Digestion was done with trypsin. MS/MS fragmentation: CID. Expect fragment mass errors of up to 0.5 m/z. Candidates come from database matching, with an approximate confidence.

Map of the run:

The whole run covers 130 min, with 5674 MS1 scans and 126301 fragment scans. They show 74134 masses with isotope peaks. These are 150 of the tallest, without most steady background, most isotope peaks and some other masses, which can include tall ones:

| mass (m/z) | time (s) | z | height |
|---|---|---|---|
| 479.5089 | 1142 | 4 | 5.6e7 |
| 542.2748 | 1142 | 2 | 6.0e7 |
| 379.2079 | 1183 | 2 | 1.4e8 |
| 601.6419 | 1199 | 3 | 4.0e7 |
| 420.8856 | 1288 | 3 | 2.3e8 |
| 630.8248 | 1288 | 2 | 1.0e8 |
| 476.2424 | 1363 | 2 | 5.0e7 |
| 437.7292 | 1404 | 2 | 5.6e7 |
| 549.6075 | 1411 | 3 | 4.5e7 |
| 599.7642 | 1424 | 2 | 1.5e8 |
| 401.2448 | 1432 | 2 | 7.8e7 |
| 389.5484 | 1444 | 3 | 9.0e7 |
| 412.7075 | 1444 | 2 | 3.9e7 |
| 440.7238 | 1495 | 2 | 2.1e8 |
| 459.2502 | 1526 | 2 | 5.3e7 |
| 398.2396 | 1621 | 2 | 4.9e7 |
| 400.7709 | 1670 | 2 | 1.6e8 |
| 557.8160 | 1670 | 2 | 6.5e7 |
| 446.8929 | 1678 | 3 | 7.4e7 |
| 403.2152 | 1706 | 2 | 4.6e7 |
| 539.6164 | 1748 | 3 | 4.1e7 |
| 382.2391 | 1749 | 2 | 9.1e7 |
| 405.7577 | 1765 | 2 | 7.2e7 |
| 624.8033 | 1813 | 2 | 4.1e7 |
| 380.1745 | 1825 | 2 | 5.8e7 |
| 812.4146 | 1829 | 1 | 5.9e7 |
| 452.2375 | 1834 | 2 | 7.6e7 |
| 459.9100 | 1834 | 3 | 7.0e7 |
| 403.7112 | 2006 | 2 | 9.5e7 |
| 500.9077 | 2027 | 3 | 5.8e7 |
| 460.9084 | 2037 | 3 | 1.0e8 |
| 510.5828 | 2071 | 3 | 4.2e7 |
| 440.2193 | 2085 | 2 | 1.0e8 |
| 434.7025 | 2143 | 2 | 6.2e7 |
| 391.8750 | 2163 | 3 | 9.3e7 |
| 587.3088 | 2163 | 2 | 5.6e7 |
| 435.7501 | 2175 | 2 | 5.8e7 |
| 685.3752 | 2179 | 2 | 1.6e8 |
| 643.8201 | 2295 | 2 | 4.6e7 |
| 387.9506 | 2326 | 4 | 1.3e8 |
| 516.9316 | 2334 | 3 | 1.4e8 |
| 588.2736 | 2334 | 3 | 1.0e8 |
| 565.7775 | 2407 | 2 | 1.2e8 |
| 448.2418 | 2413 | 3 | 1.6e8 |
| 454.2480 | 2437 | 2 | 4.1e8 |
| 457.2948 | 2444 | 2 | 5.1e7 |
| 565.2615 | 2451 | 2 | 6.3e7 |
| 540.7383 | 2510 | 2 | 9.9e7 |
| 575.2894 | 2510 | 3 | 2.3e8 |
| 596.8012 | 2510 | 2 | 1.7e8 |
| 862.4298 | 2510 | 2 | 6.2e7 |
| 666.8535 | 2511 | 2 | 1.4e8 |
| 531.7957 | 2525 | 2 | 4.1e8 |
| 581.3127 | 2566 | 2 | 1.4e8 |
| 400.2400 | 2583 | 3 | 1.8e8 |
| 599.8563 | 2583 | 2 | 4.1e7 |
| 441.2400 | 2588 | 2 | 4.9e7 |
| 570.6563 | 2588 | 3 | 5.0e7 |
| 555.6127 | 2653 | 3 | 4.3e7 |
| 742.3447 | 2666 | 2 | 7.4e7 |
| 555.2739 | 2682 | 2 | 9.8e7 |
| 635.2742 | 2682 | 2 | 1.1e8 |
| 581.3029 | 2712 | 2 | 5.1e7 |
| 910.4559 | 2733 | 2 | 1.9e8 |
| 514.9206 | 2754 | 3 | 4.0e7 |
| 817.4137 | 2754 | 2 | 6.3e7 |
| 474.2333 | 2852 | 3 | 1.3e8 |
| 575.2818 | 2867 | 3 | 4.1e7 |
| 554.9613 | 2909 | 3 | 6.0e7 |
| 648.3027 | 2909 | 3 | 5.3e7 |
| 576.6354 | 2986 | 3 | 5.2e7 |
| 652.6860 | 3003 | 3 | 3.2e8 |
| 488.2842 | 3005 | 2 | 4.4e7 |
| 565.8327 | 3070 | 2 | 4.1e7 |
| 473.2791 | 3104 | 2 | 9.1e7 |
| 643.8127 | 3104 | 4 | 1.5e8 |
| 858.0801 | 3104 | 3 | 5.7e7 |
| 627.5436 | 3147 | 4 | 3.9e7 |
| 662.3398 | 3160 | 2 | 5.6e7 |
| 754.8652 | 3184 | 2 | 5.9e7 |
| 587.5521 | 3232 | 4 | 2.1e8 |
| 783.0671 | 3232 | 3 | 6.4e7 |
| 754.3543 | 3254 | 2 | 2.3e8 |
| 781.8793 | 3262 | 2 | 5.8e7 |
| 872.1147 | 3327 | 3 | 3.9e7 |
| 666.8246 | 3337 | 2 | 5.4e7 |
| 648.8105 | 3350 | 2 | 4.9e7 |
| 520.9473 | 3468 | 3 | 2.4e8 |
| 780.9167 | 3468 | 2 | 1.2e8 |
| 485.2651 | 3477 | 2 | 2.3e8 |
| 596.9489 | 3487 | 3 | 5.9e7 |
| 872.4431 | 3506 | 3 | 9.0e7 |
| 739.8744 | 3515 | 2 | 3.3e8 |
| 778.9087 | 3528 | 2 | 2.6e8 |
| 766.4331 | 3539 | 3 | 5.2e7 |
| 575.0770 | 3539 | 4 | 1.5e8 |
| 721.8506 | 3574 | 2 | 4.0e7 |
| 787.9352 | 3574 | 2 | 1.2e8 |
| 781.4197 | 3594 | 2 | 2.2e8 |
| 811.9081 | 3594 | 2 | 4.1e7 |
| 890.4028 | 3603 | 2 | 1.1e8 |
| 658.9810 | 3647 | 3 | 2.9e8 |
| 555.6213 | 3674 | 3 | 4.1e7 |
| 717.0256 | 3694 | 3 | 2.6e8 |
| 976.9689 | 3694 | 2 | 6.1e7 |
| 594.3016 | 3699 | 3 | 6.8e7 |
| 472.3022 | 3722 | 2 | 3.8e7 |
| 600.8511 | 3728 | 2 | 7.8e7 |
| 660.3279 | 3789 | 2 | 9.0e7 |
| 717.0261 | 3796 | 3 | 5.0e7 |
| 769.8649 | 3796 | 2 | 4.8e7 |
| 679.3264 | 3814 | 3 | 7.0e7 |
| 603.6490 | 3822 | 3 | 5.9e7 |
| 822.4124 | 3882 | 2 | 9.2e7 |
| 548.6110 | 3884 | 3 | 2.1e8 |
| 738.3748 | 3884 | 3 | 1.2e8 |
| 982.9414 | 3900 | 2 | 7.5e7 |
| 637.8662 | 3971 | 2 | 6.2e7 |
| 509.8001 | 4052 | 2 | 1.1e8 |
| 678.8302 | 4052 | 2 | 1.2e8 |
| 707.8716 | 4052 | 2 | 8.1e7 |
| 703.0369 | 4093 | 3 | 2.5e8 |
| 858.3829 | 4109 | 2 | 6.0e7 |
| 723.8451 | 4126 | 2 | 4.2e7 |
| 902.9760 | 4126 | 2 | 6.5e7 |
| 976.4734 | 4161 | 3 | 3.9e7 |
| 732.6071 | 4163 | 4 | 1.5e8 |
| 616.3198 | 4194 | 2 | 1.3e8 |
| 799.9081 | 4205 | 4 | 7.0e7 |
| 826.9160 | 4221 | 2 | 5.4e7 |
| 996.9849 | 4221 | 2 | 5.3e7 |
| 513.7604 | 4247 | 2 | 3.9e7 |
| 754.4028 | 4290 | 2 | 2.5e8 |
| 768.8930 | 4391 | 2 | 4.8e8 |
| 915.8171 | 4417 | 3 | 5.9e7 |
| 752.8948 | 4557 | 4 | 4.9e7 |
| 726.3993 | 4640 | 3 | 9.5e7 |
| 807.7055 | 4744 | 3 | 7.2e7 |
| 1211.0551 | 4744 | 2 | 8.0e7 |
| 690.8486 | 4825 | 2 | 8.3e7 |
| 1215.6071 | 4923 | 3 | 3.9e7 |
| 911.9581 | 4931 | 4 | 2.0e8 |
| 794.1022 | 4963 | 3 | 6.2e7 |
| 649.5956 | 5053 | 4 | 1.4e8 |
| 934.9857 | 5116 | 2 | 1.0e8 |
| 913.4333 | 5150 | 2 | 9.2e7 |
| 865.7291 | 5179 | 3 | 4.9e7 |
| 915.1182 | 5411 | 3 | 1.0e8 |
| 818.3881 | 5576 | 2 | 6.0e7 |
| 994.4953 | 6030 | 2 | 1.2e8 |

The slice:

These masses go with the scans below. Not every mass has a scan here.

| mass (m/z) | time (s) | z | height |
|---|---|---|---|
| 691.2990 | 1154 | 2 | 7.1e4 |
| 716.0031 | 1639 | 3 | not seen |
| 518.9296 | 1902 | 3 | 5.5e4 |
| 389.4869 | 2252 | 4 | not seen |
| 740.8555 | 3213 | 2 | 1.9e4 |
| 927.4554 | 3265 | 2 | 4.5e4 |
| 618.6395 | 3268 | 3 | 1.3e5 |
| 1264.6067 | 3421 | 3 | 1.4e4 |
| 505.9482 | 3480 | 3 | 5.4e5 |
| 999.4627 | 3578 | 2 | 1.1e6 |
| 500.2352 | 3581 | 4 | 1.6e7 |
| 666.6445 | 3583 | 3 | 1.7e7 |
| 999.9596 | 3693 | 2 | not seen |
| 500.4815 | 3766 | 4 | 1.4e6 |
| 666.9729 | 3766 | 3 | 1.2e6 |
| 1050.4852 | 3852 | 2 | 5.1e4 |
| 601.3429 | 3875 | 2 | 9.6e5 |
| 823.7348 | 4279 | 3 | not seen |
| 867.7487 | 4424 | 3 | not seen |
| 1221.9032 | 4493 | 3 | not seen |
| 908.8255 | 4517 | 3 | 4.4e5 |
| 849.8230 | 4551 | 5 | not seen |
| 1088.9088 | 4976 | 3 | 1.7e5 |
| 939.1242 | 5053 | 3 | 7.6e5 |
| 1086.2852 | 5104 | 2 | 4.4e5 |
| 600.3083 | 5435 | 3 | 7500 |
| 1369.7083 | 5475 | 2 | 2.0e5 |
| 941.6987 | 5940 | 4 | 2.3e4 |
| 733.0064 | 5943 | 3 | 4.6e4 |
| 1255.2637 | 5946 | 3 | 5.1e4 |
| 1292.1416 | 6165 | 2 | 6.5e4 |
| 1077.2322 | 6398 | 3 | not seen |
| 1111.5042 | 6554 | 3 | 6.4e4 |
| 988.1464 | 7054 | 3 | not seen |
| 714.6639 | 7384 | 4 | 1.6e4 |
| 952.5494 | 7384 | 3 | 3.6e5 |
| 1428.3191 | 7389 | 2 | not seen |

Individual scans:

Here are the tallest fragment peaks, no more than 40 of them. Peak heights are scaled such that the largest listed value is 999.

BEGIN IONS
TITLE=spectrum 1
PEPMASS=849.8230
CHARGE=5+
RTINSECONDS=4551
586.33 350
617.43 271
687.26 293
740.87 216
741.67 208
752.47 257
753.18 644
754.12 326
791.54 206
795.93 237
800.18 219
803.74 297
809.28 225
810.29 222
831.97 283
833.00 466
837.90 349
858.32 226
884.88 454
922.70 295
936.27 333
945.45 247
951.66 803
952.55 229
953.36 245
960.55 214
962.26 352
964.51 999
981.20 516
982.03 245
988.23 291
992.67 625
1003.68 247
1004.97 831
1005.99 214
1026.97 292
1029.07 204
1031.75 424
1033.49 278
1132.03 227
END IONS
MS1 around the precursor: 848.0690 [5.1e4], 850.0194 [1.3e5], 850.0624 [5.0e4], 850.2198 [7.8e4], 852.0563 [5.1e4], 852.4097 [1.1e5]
What each peak is:
  981.20 y18^2
  1031.75 y19^2 +T
  1132.03 y21^2 +SI
  884.88 y24^3 +NEF
  922.70 y25^3 +L
  951.66 y26^3 +S
  1004.97 y27^3 +C(+57.02)
  617.43 b11^2
  740.87 b13^2 +C(+57.02)S
  992.67 b17^2
  945.45 b8-NH3
Suggested sequence: MFIIDKVDGDVC(+57.02)SLNEFSITGSTYAPEGEVLKN(+0.98)DKPVR
How sure: 55%
Close rivals: MFIIDKVDGDVC(+57.02)SLNEFSITGSTYAPEGEVLKNDKPVR via the M+1 peak 15%
The 1 Da shift has two readings: isotope or deamidation.

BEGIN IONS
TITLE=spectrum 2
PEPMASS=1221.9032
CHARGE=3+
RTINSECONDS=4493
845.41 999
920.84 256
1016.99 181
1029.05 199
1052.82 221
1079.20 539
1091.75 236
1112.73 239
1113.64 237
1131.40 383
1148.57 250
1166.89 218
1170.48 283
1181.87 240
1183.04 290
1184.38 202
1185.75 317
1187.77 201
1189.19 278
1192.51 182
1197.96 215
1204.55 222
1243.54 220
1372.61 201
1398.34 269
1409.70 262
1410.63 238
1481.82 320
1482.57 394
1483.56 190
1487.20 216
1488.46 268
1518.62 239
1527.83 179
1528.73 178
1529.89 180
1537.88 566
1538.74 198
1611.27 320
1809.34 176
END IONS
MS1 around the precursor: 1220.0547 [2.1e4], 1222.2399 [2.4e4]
What each peak is:
  845.41 y15^2
  1079.20 y19^2
  1409.70 y25^2
  1481.82 y27^2 +GS
  1537.88 b29^2
  1243.54 b13-H2O
Suggested sequence: SISLEAVGSAGC(+57.02)EMLPC(+57.02)PIPQVGKEDNSFPDNSR via the M+2 peak
How sure: 60%

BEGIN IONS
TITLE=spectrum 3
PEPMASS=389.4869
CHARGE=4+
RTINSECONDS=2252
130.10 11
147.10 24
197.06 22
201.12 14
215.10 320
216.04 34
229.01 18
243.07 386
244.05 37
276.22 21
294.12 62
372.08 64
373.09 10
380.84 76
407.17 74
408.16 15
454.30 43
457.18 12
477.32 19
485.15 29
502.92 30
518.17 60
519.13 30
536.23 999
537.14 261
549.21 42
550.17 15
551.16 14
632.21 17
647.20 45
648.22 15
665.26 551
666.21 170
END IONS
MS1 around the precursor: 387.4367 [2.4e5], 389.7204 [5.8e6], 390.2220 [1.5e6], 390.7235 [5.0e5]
What each peak is:
  147.10 y1 +K
  502.92 y9^2
  276.22 b5^2
Suggested sequence: KVEPPPPPKVPEIK
How sure: 90%

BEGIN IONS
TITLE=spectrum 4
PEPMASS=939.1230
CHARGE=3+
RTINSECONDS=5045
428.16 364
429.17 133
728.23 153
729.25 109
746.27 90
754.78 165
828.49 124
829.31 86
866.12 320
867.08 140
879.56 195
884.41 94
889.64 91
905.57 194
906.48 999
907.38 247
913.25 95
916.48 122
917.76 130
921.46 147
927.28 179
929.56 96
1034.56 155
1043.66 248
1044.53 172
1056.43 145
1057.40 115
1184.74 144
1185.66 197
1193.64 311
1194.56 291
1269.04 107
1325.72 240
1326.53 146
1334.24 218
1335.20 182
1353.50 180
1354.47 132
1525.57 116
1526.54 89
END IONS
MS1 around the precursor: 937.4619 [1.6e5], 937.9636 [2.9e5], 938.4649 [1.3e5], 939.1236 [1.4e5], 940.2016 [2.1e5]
What each peak is:
  754.78 y15^2
  1193.64 b23^2
  828.49 b24^3 +P
  1184.74 b23-H2O^2
  921.46 b9-H2O or b17-H2O^2
Suggested sequence: YPNGGLVHTHC(+57.02)AASRHTAPSSPSPGTR
How sure: 30%

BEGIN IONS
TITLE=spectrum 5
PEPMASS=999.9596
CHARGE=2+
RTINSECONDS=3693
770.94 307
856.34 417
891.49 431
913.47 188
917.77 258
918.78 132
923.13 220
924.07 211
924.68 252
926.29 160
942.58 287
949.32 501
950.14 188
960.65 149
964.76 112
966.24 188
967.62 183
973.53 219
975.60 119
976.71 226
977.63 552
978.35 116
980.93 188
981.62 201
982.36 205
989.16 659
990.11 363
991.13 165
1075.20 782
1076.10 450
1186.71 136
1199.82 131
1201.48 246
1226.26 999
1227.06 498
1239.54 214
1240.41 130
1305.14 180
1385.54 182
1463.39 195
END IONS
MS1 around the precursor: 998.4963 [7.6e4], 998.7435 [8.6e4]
What each peak is:
  913.47 y7
  1239.54 y10 +GRI
  856.34 y14^2
  942.58 y16^2 +GD
  973.53 b9
  1201.48 b11 +ID
  1463.39 b13 +FD
  1240.41 y10 isotope
Suggested sequence: DGDKN(+0.98)NDGRIDFDEFLK
How sure: 15%
Close rivals: DGDKNN(+0.98)DGRIDFDEFLK 15%; DGDKNNDGR(+0.98)IDFDEFLK 15%
Too few site-determining ions to place the modification firmly.

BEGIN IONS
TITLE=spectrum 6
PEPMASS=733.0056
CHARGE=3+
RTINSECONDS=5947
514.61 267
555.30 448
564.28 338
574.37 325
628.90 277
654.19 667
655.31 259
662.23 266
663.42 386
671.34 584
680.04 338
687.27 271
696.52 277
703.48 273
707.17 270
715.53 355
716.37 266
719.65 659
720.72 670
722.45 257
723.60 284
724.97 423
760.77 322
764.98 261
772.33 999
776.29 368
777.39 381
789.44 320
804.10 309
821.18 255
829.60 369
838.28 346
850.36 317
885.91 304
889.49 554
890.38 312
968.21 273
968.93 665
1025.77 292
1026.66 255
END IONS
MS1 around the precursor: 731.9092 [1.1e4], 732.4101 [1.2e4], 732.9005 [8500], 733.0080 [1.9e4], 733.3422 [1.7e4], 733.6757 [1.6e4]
What each peak is:
  654.19 y5
  838.28 y7 +LA
  696.52 y12^2
  564.28 b11^2
  628.90 b12^2 +E
  772.33 b15^2 +CLA
  829.60 b16^2 +N
  968.93 b18^2 +FM
  1025.77 b19^2 +D
  707.17 y6-H2O
  687.27 y12-H2O^2
  655.31 y5 isotope
Suggested sequence: GSGTQLFDHIAECLANFMDK
How sure: 99%

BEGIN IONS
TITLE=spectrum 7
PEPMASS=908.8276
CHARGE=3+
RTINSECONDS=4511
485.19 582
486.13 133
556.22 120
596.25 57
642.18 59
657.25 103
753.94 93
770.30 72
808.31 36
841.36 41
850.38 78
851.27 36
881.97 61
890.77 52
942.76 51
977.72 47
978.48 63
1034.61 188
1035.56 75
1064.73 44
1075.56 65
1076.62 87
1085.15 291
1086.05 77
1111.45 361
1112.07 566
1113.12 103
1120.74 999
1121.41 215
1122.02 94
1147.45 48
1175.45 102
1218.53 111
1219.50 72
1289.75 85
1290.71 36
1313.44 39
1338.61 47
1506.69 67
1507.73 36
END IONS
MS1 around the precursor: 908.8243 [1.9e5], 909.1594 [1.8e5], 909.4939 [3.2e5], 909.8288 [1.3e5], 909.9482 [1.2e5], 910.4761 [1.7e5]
What each peak is:
  485.19 y4
  556.22 y5 +A
  657.25 y6 +T
  770.30 y7 +I
  841.36 y8 +A
  1338.61 y13
  1506.69 y15 +PA
  753.94 y15^2
  1147.45 b11
  1218.53 b12 +A
  850.38 b17^2
  1034.61 b21^2
  1085.15 b22^2 +T
  1120.74 b23^2 +A
  1111.45 b23-H2O^2
  1289.75 b26^2 or y26-H2O^2
  486.13 y4 isotope
  1219.50 b12 isotope
  1507.73 y15 isotope
Suggested sequence: KGPTAFTEMLAAPAPESALAITAPIQK
How sure: 99%

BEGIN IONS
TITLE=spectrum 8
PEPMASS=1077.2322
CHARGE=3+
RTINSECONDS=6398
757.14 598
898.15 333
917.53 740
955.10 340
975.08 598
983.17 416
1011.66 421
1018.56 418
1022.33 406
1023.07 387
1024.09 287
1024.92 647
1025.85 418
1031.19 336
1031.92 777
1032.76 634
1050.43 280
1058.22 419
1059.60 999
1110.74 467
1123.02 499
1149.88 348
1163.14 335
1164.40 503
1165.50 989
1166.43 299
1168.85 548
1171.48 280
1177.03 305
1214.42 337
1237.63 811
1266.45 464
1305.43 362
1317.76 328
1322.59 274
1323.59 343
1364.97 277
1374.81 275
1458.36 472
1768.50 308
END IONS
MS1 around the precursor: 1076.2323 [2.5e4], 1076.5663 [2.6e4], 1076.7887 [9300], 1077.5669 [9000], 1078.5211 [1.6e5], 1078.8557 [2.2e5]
What each peak is: no assignments
Suggested sequence: unassigned

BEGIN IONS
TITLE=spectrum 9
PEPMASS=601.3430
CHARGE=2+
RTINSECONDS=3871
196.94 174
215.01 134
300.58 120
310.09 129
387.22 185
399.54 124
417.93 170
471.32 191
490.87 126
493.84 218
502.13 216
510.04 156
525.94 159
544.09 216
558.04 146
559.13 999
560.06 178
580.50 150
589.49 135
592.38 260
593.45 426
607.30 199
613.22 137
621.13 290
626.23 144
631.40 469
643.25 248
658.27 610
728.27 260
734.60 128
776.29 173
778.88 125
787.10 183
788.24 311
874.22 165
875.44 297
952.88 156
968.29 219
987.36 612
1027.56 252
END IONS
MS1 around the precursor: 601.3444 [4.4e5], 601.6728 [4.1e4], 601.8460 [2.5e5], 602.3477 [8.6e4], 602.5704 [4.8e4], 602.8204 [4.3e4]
What each peak is:
  502.13 y4
  559.13 y5 +G
  658.27 y6 +V
  874.22 y8 +SQ(+0.98)
  987.36 y9 +L
  215.01 b2 +IT
  544.09 b5 +LSQ(+0.98)
  643.25 b6 +V
  196.94 b2-H2O
  310.09 b3-H2O
  626.23 b6-NH3
  387.22 y3 or a4
  592.38 precursor-H2O^2
  560.06 y5 isotope
Suggested sequence: ITLSQ(+0.98)VGDVLR
How sure: 98%

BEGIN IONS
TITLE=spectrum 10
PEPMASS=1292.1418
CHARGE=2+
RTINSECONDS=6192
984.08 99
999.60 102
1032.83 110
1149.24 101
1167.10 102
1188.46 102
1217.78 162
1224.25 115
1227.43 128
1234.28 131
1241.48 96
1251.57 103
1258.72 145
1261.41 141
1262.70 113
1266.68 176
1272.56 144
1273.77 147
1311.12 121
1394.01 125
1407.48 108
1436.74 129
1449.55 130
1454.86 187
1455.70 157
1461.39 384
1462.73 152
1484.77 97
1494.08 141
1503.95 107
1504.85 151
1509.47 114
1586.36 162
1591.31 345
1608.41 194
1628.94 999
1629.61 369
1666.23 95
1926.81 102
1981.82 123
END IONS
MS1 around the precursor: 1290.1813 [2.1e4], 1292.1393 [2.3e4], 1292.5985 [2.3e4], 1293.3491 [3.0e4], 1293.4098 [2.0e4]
What each peak is:
  1266.68 y11
  1981.82 b16
Suggested sequence: IFVQGIMWDINSFDQ(+0.98)WGVELGK
How sure: 30%
Close rivals: IFVQGIMWDINSFDQWGVELGK via the M+1 peak 5%
The 1 Da shift has two readings: isotope or deamidation.

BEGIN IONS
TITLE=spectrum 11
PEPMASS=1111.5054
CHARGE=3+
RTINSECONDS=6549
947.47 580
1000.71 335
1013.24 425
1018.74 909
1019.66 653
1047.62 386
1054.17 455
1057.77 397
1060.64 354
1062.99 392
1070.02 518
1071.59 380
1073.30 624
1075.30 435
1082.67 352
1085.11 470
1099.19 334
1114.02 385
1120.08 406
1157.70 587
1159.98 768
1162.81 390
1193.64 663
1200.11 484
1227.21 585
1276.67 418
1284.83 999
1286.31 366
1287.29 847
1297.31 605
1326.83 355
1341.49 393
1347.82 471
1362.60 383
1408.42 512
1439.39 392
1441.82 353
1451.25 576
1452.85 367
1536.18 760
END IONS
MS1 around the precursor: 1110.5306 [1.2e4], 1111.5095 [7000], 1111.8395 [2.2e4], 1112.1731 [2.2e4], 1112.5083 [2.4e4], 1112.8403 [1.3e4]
What each peak is: no assignments
Suggested sequence: unknown

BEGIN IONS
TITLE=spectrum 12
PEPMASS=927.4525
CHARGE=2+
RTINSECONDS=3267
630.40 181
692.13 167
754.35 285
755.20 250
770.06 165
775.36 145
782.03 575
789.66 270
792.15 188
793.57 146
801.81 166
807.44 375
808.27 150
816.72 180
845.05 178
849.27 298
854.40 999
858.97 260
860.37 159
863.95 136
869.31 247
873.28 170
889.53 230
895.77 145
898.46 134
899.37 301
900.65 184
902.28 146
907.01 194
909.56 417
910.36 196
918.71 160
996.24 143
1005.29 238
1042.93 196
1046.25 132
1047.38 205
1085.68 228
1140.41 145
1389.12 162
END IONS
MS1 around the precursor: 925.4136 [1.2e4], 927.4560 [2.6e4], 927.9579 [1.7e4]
What each peak is:
  849.27 y8
  1047.38 y10 +VV
  692.13 b5
  807.44 b6 +D
  1005.29 b8 +VV
  854.40 b15^2
  889.53 b7-NH3
  808.27 b6 isotope
Suggested sequence: RQFIFDVVNEGGESEK
How sure: 90%

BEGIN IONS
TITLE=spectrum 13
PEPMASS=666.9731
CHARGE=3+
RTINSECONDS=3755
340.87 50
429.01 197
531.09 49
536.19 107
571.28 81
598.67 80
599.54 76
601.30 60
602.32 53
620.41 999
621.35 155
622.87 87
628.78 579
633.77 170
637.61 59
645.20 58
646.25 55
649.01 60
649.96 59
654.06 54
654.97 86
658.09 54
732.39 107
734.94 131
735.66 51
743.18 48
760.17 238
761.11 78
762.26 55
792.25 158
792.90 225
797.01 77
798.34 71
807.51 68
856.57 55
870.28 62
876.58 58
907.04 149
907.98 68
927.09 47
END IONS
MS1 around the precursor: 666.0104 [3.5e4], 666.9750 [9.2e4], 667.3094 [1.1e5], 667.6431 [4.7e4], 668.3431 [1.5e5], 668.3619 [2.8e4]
What each peak is:
  536.19 y4
  798.34 y6 +FD
  620.41 y10^2
  734.94 y12^2 +ND
  792.25 y13^2 +N(+0.98)
  856.57 y14^2 +K
  571.28 y14^3
  628.78 y16^3 +GD
  531.09 b5
  645.20 b6 +N
  760.17 b7 +D
  601.30 b11^2
  732.39 b13^2 +FD
  797.01 b14^2 +E
  870.28 b15^2 +F
  927.09 b16^2 +L
  743.18 b7-NH3
  761.11 b7 isotope
Suggested sequence: DGDKN(+0.98)NDGRIDFDEFLK
How sure: 90%
Close rivals: DGDKNN(+0.98)DGRIDFDEFLK 5%
Too few site-determining ions to place the modification firmly.

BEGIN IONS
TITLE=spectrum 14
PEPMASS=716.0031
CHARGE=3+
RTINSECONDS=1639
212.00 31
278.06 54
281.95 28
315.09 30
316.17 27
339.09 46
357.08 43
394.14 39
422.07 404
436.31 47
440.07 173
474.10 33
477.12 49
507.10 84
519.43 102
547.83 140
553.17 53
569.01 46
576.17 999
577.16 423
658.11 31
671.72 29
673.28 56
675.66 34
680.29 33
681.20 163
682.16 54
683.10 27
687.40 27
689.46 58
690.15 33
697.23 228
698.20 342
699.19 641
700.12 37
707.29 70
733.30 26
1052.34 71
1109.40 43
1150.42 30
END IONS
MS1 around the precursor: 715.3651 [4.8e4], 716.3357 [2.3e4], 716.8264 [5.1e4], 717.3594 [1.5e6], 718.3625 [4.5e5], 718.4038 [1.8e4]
What each peak is:
  673.28 y7
  519.43 y11^2
  547.83 y12^2 +G
  675.66 y15^2 +GAQ
  1052.34 b12
  1109.40 b13 +G
Suggested sequence: GAP(+15.99)GPDGNNGAQGPP(+15.99)GPQGVQGGK
How sure: 30%
Close rivals: GAP(+15.99)GPDGNNGAQGPPGP(+15.99)QGVQGGK 5%
Too few site-determining ions to place the modification firmly.

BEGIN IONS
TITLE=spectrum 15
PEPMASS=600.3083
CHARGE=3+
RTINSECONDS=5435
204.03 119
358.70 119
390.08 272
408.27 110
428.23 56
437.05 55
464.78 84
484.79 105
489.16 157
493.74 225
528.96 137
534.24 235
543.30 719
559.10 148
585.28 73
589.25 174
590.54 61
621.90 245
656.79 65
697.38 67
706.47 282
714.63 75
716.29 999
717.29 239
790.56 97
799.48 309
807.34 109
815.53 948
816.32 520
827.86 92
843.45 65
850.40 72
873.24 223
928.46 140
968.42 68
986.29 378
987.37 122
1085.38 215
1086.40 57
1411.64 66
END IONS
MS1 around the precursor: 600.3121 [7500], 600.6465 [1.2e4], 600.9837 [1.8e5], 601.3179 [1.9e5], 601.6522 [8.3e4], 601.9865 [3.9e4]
What each peak is:
  204.03 y2 +GK
  489.16 y4 +RE
  986.29 y9
  493.74 y9^2
  585.28 b5
  590.54 b11^2
  697.38 y6-H2O
  968.42 y9-H2O
  484.79 y9-H2O^2 or y13-H2O^3
  987.37 y9 isotope
Suggested sequence: AQEQQNLGLTPEREGK via the M+1 peak
How sure: 90%

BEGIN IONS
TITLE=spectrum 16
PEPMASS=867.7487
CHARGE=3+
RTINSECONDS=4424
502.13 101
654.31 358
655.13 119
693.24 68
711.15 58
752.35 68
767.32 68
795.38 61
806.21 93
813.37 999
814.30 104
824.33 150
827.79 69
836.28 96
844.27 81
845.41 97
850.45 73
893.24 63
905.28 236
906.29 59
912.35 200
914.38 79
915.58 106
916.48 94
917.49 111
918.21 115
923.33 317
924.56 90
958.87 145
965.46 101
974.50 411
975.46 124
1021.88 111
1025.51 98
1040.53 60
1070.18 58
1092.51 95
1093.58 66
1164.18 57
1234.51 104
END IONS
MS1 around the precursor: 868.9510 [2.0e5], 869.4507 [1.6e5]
What each peak is:
  654.31 y6
  767.32 y7 +L
  914.38 y8 +F
  827.79 y15^2
  905.28 y16^2 +R
  813.37 y22^3
  1092.51 b10
  844.27 b15^2
  918.21 b16^2 +F
  974.50 b17^2 +L
  965.46 b17-H2O^2
  655.13 y6 isotope
  1093.58 b10 isotope
Suggested sequence: YIVDADDRSGEYSCIFLPEPVGR
How sure: 80%

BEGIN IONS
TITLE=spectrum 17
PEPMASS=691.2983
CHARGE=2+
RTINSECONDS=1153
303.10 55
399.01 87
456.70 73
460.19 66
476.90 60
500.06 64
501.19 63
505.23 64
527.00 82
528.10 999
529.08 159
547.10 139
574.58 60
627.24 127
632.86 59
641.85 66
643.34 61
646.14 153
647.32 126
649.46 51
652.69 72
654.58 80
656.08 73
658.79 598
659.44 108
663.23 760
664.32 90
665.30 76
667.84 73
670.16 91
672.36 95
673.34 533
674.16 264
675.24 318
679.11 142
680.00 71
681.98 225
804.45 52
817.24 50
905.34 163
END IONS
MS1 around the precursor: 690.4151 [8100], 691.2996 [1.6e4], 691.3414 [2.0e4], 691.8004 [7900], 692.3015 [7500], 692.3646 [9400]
What each peak is:
  303.10 y2 +QR
  547.10 y4 +DQ(+0.98)
  675.24 y5 +Q
  804.45 y6 +E
  905.34 y7 +T
  527.00 y8^2 +M(+15.99)
  817.24 b7-H2O
Suggested sequence: LSEM(+15.99)TEQDQ(+0.98)QR
How sure: 60%
Close rivals: LSEM(+15.99)TEQDQQ(+0.98)R 15%
Too few site-determining ions to place the modification firmly.

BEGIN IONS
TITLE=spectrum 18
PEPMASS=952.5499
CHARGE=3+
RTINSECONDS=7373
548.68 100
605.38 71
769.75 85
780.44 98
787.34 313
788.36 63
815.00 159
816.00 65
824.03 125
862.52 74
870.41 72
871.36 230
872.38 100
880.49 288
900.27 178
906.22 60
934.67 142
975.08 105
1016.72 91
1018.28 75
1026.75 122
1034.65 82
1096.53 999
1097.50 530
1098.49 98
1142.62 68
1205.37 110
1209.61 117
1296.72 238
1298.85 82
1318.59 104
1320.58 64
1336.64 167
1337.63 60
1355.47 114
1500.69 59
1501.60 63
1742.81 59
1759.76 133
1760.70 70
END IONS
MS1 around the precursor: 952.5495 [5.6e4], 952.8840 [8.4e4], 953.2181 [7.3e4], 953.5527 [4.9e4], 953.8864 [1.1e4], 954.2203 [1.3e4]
What each peak is:
  787.34 y7
  900.27 y8 +I
  1096.53 y10 +PV
  548.68 y10^2
  1209.61 y11 +L
  605.38 y11^2
  1296.72 y12 +S
  769.75 y14^2 +KI
  1336.64 y23^2
  862.52 b7
  1318.59 b11
  780.44 b13^2 +KI
  824.03 b14^2 +S
  1759.76 b15 +L
  880.49 b15^2
  1298.85 b23^2
  1355.47 b24^2 +L
  815.00 b14-H2O^2
  1742.81 b15-NH3
  871.36 b15-H2O^2
  1205.37 y21^2 or b10
  788.36 y7 isotope
  1097.50 y10 isotope
  1760.70 b15 isotope
Suggested sequence: ALDFTQWLMVLKISLPVIGLDELLK
How sure: 99%

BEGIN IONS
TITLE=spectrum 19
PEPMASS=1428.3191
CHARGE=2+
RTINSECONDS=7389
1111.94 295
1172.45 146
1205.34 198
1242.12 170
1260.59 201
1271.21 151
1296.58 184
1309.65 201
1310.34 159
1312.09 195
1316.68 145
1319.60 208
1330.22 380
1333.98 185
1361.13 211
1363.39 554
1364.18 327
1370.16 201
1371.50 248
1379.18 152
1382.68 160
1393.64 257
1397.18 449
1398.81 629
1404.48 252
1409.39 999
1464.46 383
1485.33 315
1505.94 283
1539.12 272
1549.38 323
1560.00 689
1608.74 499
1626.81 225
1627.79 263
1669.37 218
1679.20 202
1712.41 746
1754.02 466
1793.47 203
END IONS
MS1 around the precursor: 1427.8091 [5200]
What each peak is:
  1296.58 y12
  1560.00 b13
  1205.34 y21^2 or b10
Suggested sequence: ALDFTQWLMVLKISLPVIGLDELLK
How sure: 60%

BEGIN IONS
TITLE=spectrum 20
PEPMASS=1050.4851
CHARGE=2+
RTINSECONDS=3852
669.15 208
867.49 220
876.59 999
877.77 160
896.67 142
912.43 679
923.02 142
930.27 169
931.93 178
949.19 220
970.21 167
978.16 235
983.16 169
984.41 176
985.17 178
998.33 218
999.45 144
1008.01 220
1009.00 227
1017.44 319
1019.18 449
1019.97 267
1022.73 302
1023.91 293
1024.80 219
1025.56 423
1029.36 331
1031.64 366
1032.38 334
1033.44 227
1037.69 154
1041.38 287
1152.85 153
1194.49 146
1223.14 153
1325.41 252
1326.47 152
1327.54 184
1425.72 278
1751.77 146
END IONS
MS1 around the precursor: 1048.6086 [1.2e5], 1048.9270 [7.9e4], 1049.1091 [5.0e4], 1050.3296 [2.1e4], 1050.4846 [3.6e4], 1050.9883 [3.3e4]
What each peak is:
  669.15 y5
  1325.41 y10
  1751.77 y14
  876.59 y14^2
  912.43 y15^2 +A
  1194.49 y9-NH3
  867.49 y14-H2O^2
  1326.47 y10 isotope
Suggested sequence: EFAPTEVNDIWKYEDDK via the M+1 peak
How sure: 85%

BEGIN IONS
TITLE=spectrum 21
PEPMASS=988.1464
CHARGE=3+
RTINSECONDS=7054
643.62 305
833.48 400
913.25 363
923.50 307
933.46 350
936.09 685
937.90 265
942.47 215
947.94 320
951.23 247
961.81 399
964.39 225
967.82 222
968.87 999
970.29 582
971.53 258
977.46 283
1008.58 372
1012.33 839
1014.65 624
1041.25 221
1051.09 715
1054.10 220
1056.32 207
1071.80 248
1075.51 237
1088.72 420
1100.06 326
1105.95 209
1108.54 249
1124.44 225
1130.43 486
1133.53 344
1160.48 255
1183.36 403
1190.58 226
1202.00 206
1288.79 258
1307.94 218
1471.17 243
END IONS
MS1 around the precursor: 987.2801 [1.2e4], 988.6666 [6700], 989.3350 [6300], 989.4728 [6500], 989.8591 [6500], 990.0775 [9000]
What each peak is: no assignments
Suggested sequence: no reliable match

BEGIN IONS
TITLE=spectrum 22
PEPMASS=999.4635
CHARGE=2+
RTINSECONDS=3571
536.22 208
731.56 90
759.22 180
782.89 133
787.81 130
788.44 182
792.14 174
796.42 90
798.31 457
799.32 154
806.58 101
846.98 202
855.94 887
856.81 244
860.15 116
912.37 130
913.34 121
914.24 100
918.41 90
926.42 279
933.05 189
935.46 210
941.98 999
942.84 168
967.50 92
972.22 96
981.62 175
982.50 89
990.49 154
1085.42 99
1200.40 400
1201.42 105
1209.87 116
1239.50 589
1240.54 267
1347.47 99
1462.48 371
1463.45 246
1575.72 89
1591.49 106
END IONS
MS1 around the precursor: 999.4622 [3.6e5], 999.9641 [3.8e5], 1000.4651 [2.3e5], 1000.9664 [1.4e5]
What each peak is:
  536.22 y4
  798.31 y6 +FD
  913.34 y7 +D
  1239.50 y10 +GRI
  855.94 y14^2
  941.98 y16^2 +GD
  759.22 b7
  972.22 b9 +GR
  1085.42 b10 +I
  1200.40 b11 +D
  1347.47 b12 +F
  1462.48 b13 +D
  1591.49 b14 +E
  796.42 b14^2
  926.42 b16^2 +FL
  782.89 y13-H2O^2
  846.98 y14-H2O^2
  933.05 y16-H2O^2
  990.49 precursor-H2O^2
  799.32 y6 isotope
  1201.42 b11 isotope
  1240.54 y10 isotope
  1463.45 b13 isotope
Suggested sequence: DGDKNNDGRIDFDEFLK
How sure: 99%

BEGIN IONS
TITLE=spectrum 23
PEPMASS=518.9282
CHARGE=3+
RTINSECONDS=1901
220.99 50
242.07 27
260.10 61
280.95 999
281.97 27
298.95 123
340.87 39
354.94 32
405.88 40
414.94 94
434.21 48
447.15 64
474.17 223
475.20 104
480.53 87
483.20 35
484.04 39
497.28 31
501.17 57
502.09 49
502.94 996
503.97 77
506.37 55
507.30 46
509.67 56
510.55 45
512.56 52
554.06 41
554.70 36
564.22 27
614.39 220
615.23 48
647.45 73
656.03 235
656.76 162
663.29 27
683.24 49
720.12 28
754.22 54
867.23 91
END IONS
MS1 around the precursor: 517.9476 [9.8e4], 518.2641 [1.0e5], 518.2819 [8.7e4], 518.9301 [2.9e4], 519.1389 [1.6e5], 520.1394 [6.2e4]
What each peak is: no assignments
Suggested sequence: none found

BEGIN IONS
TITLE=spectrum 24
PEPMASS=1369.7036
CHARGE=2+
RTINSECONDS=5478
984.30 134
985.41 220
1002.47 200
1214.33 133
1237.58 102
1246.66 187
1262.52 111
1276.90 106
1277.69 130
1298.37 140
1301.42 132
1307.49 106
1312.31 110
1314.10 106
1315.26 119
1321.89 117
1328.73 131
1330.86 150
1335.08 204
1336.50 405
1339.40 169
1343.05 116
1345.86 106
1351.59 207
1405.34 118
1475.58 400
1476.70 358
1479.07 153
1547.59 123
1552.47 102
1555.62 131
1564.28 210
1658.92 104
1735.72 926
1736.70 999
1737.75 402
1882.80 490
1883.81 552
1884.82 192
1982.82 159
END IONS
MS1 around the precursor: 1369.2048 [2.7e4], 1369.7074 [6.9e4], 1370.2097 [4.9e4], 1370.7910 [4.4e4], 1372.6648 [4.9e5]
What each peak is:
  1883.81 y16
  1982.82 y17 +V
  1002.47 b9
  1262.52 b11 +PY
  1658.92 b15
  984.30 b9-H2O
  985.41 b9-NH3
  1884.82 y16 isotope
Suggested sequence: GQLTIDQVFPYPSVLSEEQ(+0.98)AQFLK
How sure: 30%
Close rivals: GQLTIDQVFPYPSVLSEEQAQFLK via the M+1 peak 25%; GQLTIDQVFPYPSVLSEEQAQ(+0.98)FLK 25%

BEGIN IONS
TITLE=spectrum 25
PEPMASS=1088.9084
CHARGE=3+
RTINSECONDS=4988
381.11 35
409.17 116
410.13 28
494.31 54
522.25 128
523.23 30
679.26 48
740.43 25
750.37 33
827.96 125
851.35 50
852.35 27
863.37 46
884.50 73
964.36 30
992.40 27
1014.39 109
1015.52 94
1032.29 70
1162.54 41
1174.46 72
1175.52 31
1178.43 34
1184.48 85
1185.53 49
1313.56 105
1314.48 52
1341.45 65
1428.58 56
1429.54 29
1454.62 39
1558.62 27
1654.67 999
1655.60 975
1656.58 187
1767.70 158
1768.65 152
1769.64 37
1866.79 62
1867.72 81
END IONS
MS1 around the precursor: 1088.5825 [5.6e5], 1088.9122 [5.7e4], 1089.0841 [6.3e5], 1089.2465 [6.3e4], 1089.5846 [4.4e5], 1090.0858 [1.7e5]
What each peak is: no assignments
Suggested sequence: none found

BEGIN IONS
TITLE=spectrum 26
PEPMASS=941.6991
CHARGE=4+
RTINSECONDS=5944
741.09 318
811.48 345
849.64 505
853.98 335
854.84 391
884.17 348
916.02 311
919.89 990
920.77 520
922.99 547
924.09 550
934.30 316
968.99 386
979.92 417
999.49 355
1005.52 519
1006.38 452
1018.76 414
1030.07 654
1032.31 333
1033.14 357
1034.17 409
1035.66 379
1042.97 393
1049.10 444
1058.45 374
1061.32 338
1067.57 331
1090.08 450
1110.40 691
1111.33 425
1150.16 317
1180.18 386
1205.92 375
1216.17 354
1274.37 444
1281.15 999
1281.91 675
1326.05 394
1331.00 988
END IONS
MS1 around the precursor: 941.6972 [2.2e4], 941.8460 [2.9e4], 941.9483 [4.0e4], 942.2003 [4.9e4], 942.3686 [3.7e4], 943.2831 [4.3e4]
What each peak is:
  934.30 y8
  1005.52 y9 +A
  884.17 y16^2
  1067.57 y19^2 +RPN
  999.49 b17^2
  1180.18 b20^2 +FTI
  1281.15 b22^2 +AM
  1331.00 b23^2 +V
Suggested sequence: DSYGASSPWC(+57.02)DYQLRPNFTIAMVVAPELFTAEK
How sure: 90%

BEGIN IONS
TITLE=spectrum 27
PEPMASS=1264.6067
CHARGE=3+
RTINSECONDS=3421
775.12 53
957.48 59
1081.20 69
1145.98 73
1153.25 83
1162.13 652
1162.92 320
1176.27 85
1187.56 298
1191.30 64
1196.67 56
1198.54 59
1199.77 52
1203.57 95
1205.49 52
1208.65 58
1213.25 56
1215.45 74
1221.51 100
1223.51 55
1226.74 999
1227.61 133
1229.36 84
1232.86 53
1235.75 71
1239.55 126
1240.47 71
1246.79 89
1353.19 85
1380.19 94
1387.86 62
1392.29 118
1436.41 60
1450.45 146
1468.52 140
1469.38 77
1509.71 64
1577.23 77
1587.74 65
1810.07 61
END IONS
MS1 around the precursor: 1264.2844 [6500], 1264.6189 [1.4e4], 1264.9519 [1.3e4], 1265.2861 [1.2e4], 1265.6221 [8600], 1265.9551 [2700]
What each peak is:
  1587.74 y15
  1162.13 y22^2
  1187.56 y33^3
  1239.55 b11
  1468.52 b13 +TQ
  1153.25 y22-H2O^2
  1450.45 b13-H2O
  1221.51 b11-H2O or y34^3
  1240.47 b11 isotope
  1469.38 b13 isotope
Suggested sequence: ETPSC(+57.02)PKPVQDTQPPESPVENSEQLLQTNSGAVAR via the M+1 peak
How sure: 30%
Close rivals: ETPSC(+57.02)PKPVQDTQPPESPVENSEQLLQ(+0.98)TNSGAVAR 5%; ETPSC(+57.02)PKPVQDTQPPESPVENSEQ(+0.98)LLQTNSGAVAR 5%; ETPSC(+57.02)PKPVQDTQPPESPVEN(+0.98)SEQLLQTNSGAVAR 5%

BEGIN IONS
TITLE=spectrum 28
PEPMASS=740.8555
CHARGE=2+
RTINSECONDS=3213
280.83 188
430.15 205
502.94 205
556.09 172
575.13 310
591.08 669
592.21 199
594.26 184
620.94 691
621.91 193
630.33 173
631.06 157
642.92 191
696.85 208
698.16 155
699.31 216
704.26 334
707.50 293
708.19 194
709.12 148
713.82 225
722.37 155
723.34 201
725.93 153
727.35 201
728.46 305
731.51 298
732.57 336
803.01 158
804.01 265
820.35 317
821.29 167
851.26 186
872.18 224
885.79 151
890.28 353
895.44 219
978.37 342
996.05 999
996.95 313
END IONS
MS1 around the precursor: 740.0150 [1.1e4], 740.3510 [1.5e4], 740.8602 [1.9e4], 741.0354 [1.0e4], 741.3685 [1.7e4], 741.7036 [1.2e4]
What each peak is:
  591.08 y5
  704.26 y6 +I
  851.26 y7 +F
  430.15 b5
  630.33 b7 +SL
  890.28 b9 +FI
  732.57 precursor-NH3^2
  592.21 y5 isotope
Suggested sequence: AAASESLFISNHAY
How sure: 45%

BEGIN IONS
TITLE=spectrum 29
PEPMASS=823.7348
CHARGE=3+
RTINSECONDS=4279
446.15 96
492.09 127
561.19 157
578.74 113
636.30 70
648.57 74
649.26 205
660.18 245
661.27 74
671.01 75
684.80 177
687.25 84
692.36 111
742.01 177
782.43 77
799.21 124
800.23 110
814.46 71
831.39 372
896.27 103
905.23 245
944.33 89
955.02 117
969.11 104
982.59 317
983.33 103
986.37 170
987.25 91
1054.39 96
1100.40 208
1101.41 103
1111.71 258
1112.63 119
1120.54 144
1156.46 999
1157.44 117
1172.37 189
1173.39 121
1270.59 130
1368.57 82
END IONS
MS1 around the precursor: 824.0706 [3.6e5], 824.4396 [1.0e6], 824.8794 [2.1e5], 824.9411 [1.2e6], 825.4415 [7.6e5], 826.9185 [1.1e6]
What each peak is:
  446.15 y4
  561.19 y5 +D
  660.18 y6 +V
  986.37 y8 +YY
  649.26 y11^2 +PVN(+0.98)
  1172.37 b11
  1368.57 b13 +PV
  684.80 b13^2
  905.23 b16^2 +N(+0.98)YY
  955.02 b17^2 +V
  742.01 y20^3 or b14^2
  896.27 b16-H2O^2 or b8-NH3
  661.27 y6 isotope
  987.25 y8 isotope
  1173.39 b11 isotope
Suggested sequence: FVDGLMIHSGDPVN(+0.98)YYVDTAVR
How sure: 30%
Close rivals: FVDGLMIHSGDPVNYYVDTAVR via the M+1 peak 5%

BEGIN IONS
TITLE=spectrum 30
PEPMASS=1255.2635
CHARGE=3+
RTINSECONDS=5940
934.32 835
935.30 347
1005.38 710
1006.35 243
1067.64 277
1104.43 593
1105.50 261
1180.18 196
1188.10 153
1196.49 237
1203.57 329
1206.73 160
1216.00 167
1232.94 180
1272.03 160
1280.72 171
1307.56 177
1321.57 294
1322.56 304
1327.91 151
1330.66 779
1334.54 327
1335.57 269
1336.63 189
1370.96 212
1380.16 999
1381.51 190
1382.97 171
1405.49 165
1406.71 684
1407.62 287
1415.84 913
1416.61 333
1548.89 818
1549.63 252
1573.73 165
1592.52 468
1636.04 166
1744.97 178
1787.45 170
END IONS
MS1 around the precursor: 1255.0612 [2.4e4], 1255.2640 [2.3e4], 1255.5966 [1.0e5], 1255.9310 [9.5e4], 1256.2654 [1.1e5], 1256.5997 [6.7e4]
The same neutral mass as scan 26, in a different charge state and at about the same time. Shared peaks include that scan's b20^2, b23^2, y8, y9 and y19^2.
What each peak is:
  934.32 y8
  1005.38 y9 +A
  1104.43 y10 +V
  1203.57 y11 +V
  1334.54 y12 +M
  1405.49 y13 +A
  1067.64 y19^2
  1548.89 y26^2
  1592.52 y27^2 +S
  1636.04 y28^2 +S
  1180.18 b20^2
  1216.00 b21^2 +A
  1330.66 b23^2 +MV
  1380.16 b24^2 +V
  1415.84 b25^2 +A
  1744.97 b31^2
  1272.03 b22-H2O^2
  1321.57 b23-H2O^2
  1370.96 b24-H2O^2
  1188.10 y21^2 or y31^3
  1406.71 b25-H2O^2 or y24^2
  935.30 y8 isotope
  1006.35 y9 isotope
  1105.50 y10 isotope
  1335.57 y12 isotope
Suggested sequence: DSYGASSPWC(+57.02)DYQLRPNFTIAMVVAPELFTAEK
How sure: 90%

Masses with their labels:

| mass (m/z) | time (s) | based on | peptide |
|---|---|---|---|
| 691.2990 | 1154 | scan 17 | LSEM(+15.99)TEQDQ(+0.98)QR (uncertain) |
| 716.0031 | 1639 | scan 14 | GAP(+15.99)GPDGNNGAQGPP(+15.99)GPQGVQGGK (only a guess) |
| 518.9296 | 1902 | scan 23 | unassigned |
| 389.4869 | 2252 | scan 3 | KVEPPPPPKVPEIK |
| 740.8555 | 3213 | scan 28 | AAASESLFISNHAY (only a guess) |
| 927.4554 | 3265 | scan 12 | RQFIFDVVNEGGESEK |
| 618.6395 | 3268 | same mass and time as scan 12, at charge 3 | RQFIFDVVNEGGESEK |
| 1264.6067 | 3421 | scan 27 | ETPSC(+57.02)PKPVQDTQPPESPVENSEQLLQTNSGAVAR via the M+1 peak (only a guess) |
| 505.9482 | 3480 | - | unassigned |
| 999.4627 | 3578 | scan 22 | DGDKNNDGRIDFDEFLK |
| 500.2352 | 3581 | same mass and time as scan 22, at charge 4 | DGDKNNDGRIDFDEFLK |
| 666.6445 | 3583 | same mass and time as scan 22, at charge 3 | DGDKNNDGRIDFDEFLK |
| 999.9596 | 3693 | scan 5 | DGDKN(+0.98)NDGRIDFDEFLK (only a guess) |
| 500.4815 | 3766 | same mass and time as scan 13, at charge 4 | DGDKN(+0.98)NDGRIDFDEFLK (site uncertain) |
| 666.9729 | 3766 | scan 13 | DGDKN(+0.98)NDGRIDFDEFLK (site uncertain) |
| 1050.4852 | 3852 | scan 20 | EFAPTEVNDIWKYEDDK via the M+1 peak |
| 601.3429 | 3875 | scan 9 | ITLSQ(+0.98)VGDVLR |
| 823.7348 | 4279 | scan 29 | FVDGLMIHSGDPVN(+0.98)YYVDTAVR (only a guess) |
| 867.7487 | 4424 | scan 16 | YIVDADDRSGEYSCIFLPEPVGR (uncertain) |
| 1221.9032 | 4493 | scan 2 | SISLEAVGSAGC(+57.02)EMLPC(+57.02)PIPQVGKEDNSFPDNSR via the M+2 peak (uncertain) |
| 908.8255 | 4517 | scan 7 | KGPTAFTEMLAAPAPESALAITAPIQK |
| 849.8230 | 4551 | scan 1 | MFIIDKVDGDVC(+57.02)SLNEFSITGSTYAPEGEVLKN(+0.98)DKPVR (uncertain) |
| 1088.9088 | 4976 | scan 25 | unassigned |
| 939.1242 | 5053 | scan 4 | YPNGGLVHTHC(+57.02)AASRHTAPSSPSPGTR (only a guess) |
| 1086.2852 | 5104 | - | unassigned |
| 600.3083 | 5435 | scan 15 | AQEQQNLGLTPEREGK via the M+1 peak |
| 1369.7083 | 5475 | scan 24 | GQLTIDQVFPYPSVLSEEQ(+0.98)AQFLK (only a guess) |
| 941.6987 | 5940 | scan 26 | DSYGASSPWC(+57.02)DYQLRPNFTIAMVVAPELFTAEK |
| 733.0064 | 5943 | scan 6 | GSGTQLFDHIAECLANFMDK |
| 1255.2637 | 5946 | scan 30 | DSYGASSPWC(+57.02)DYQLRPNFTIAMVVAPELFTAEK |
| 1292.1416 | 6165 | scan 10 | IFVQGIMWDINSFDQ(+0.98)WGVELGK (only a guess) |
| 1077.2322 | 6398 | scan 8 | unassigned |
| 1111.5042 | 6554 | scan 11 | unassigned |
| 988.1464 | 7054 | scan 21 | unassigned |
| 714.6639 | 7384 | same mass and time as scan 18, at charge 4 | ALDFTQWLMVLKISLPVIGLDELLK |
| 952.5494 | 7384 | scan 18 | ALDFTQWLMVLKISLPVIGLDELLK |
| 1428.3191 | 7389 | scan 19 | ALDFTQWLMVLKISLPVIGLDELLK (uncertain) |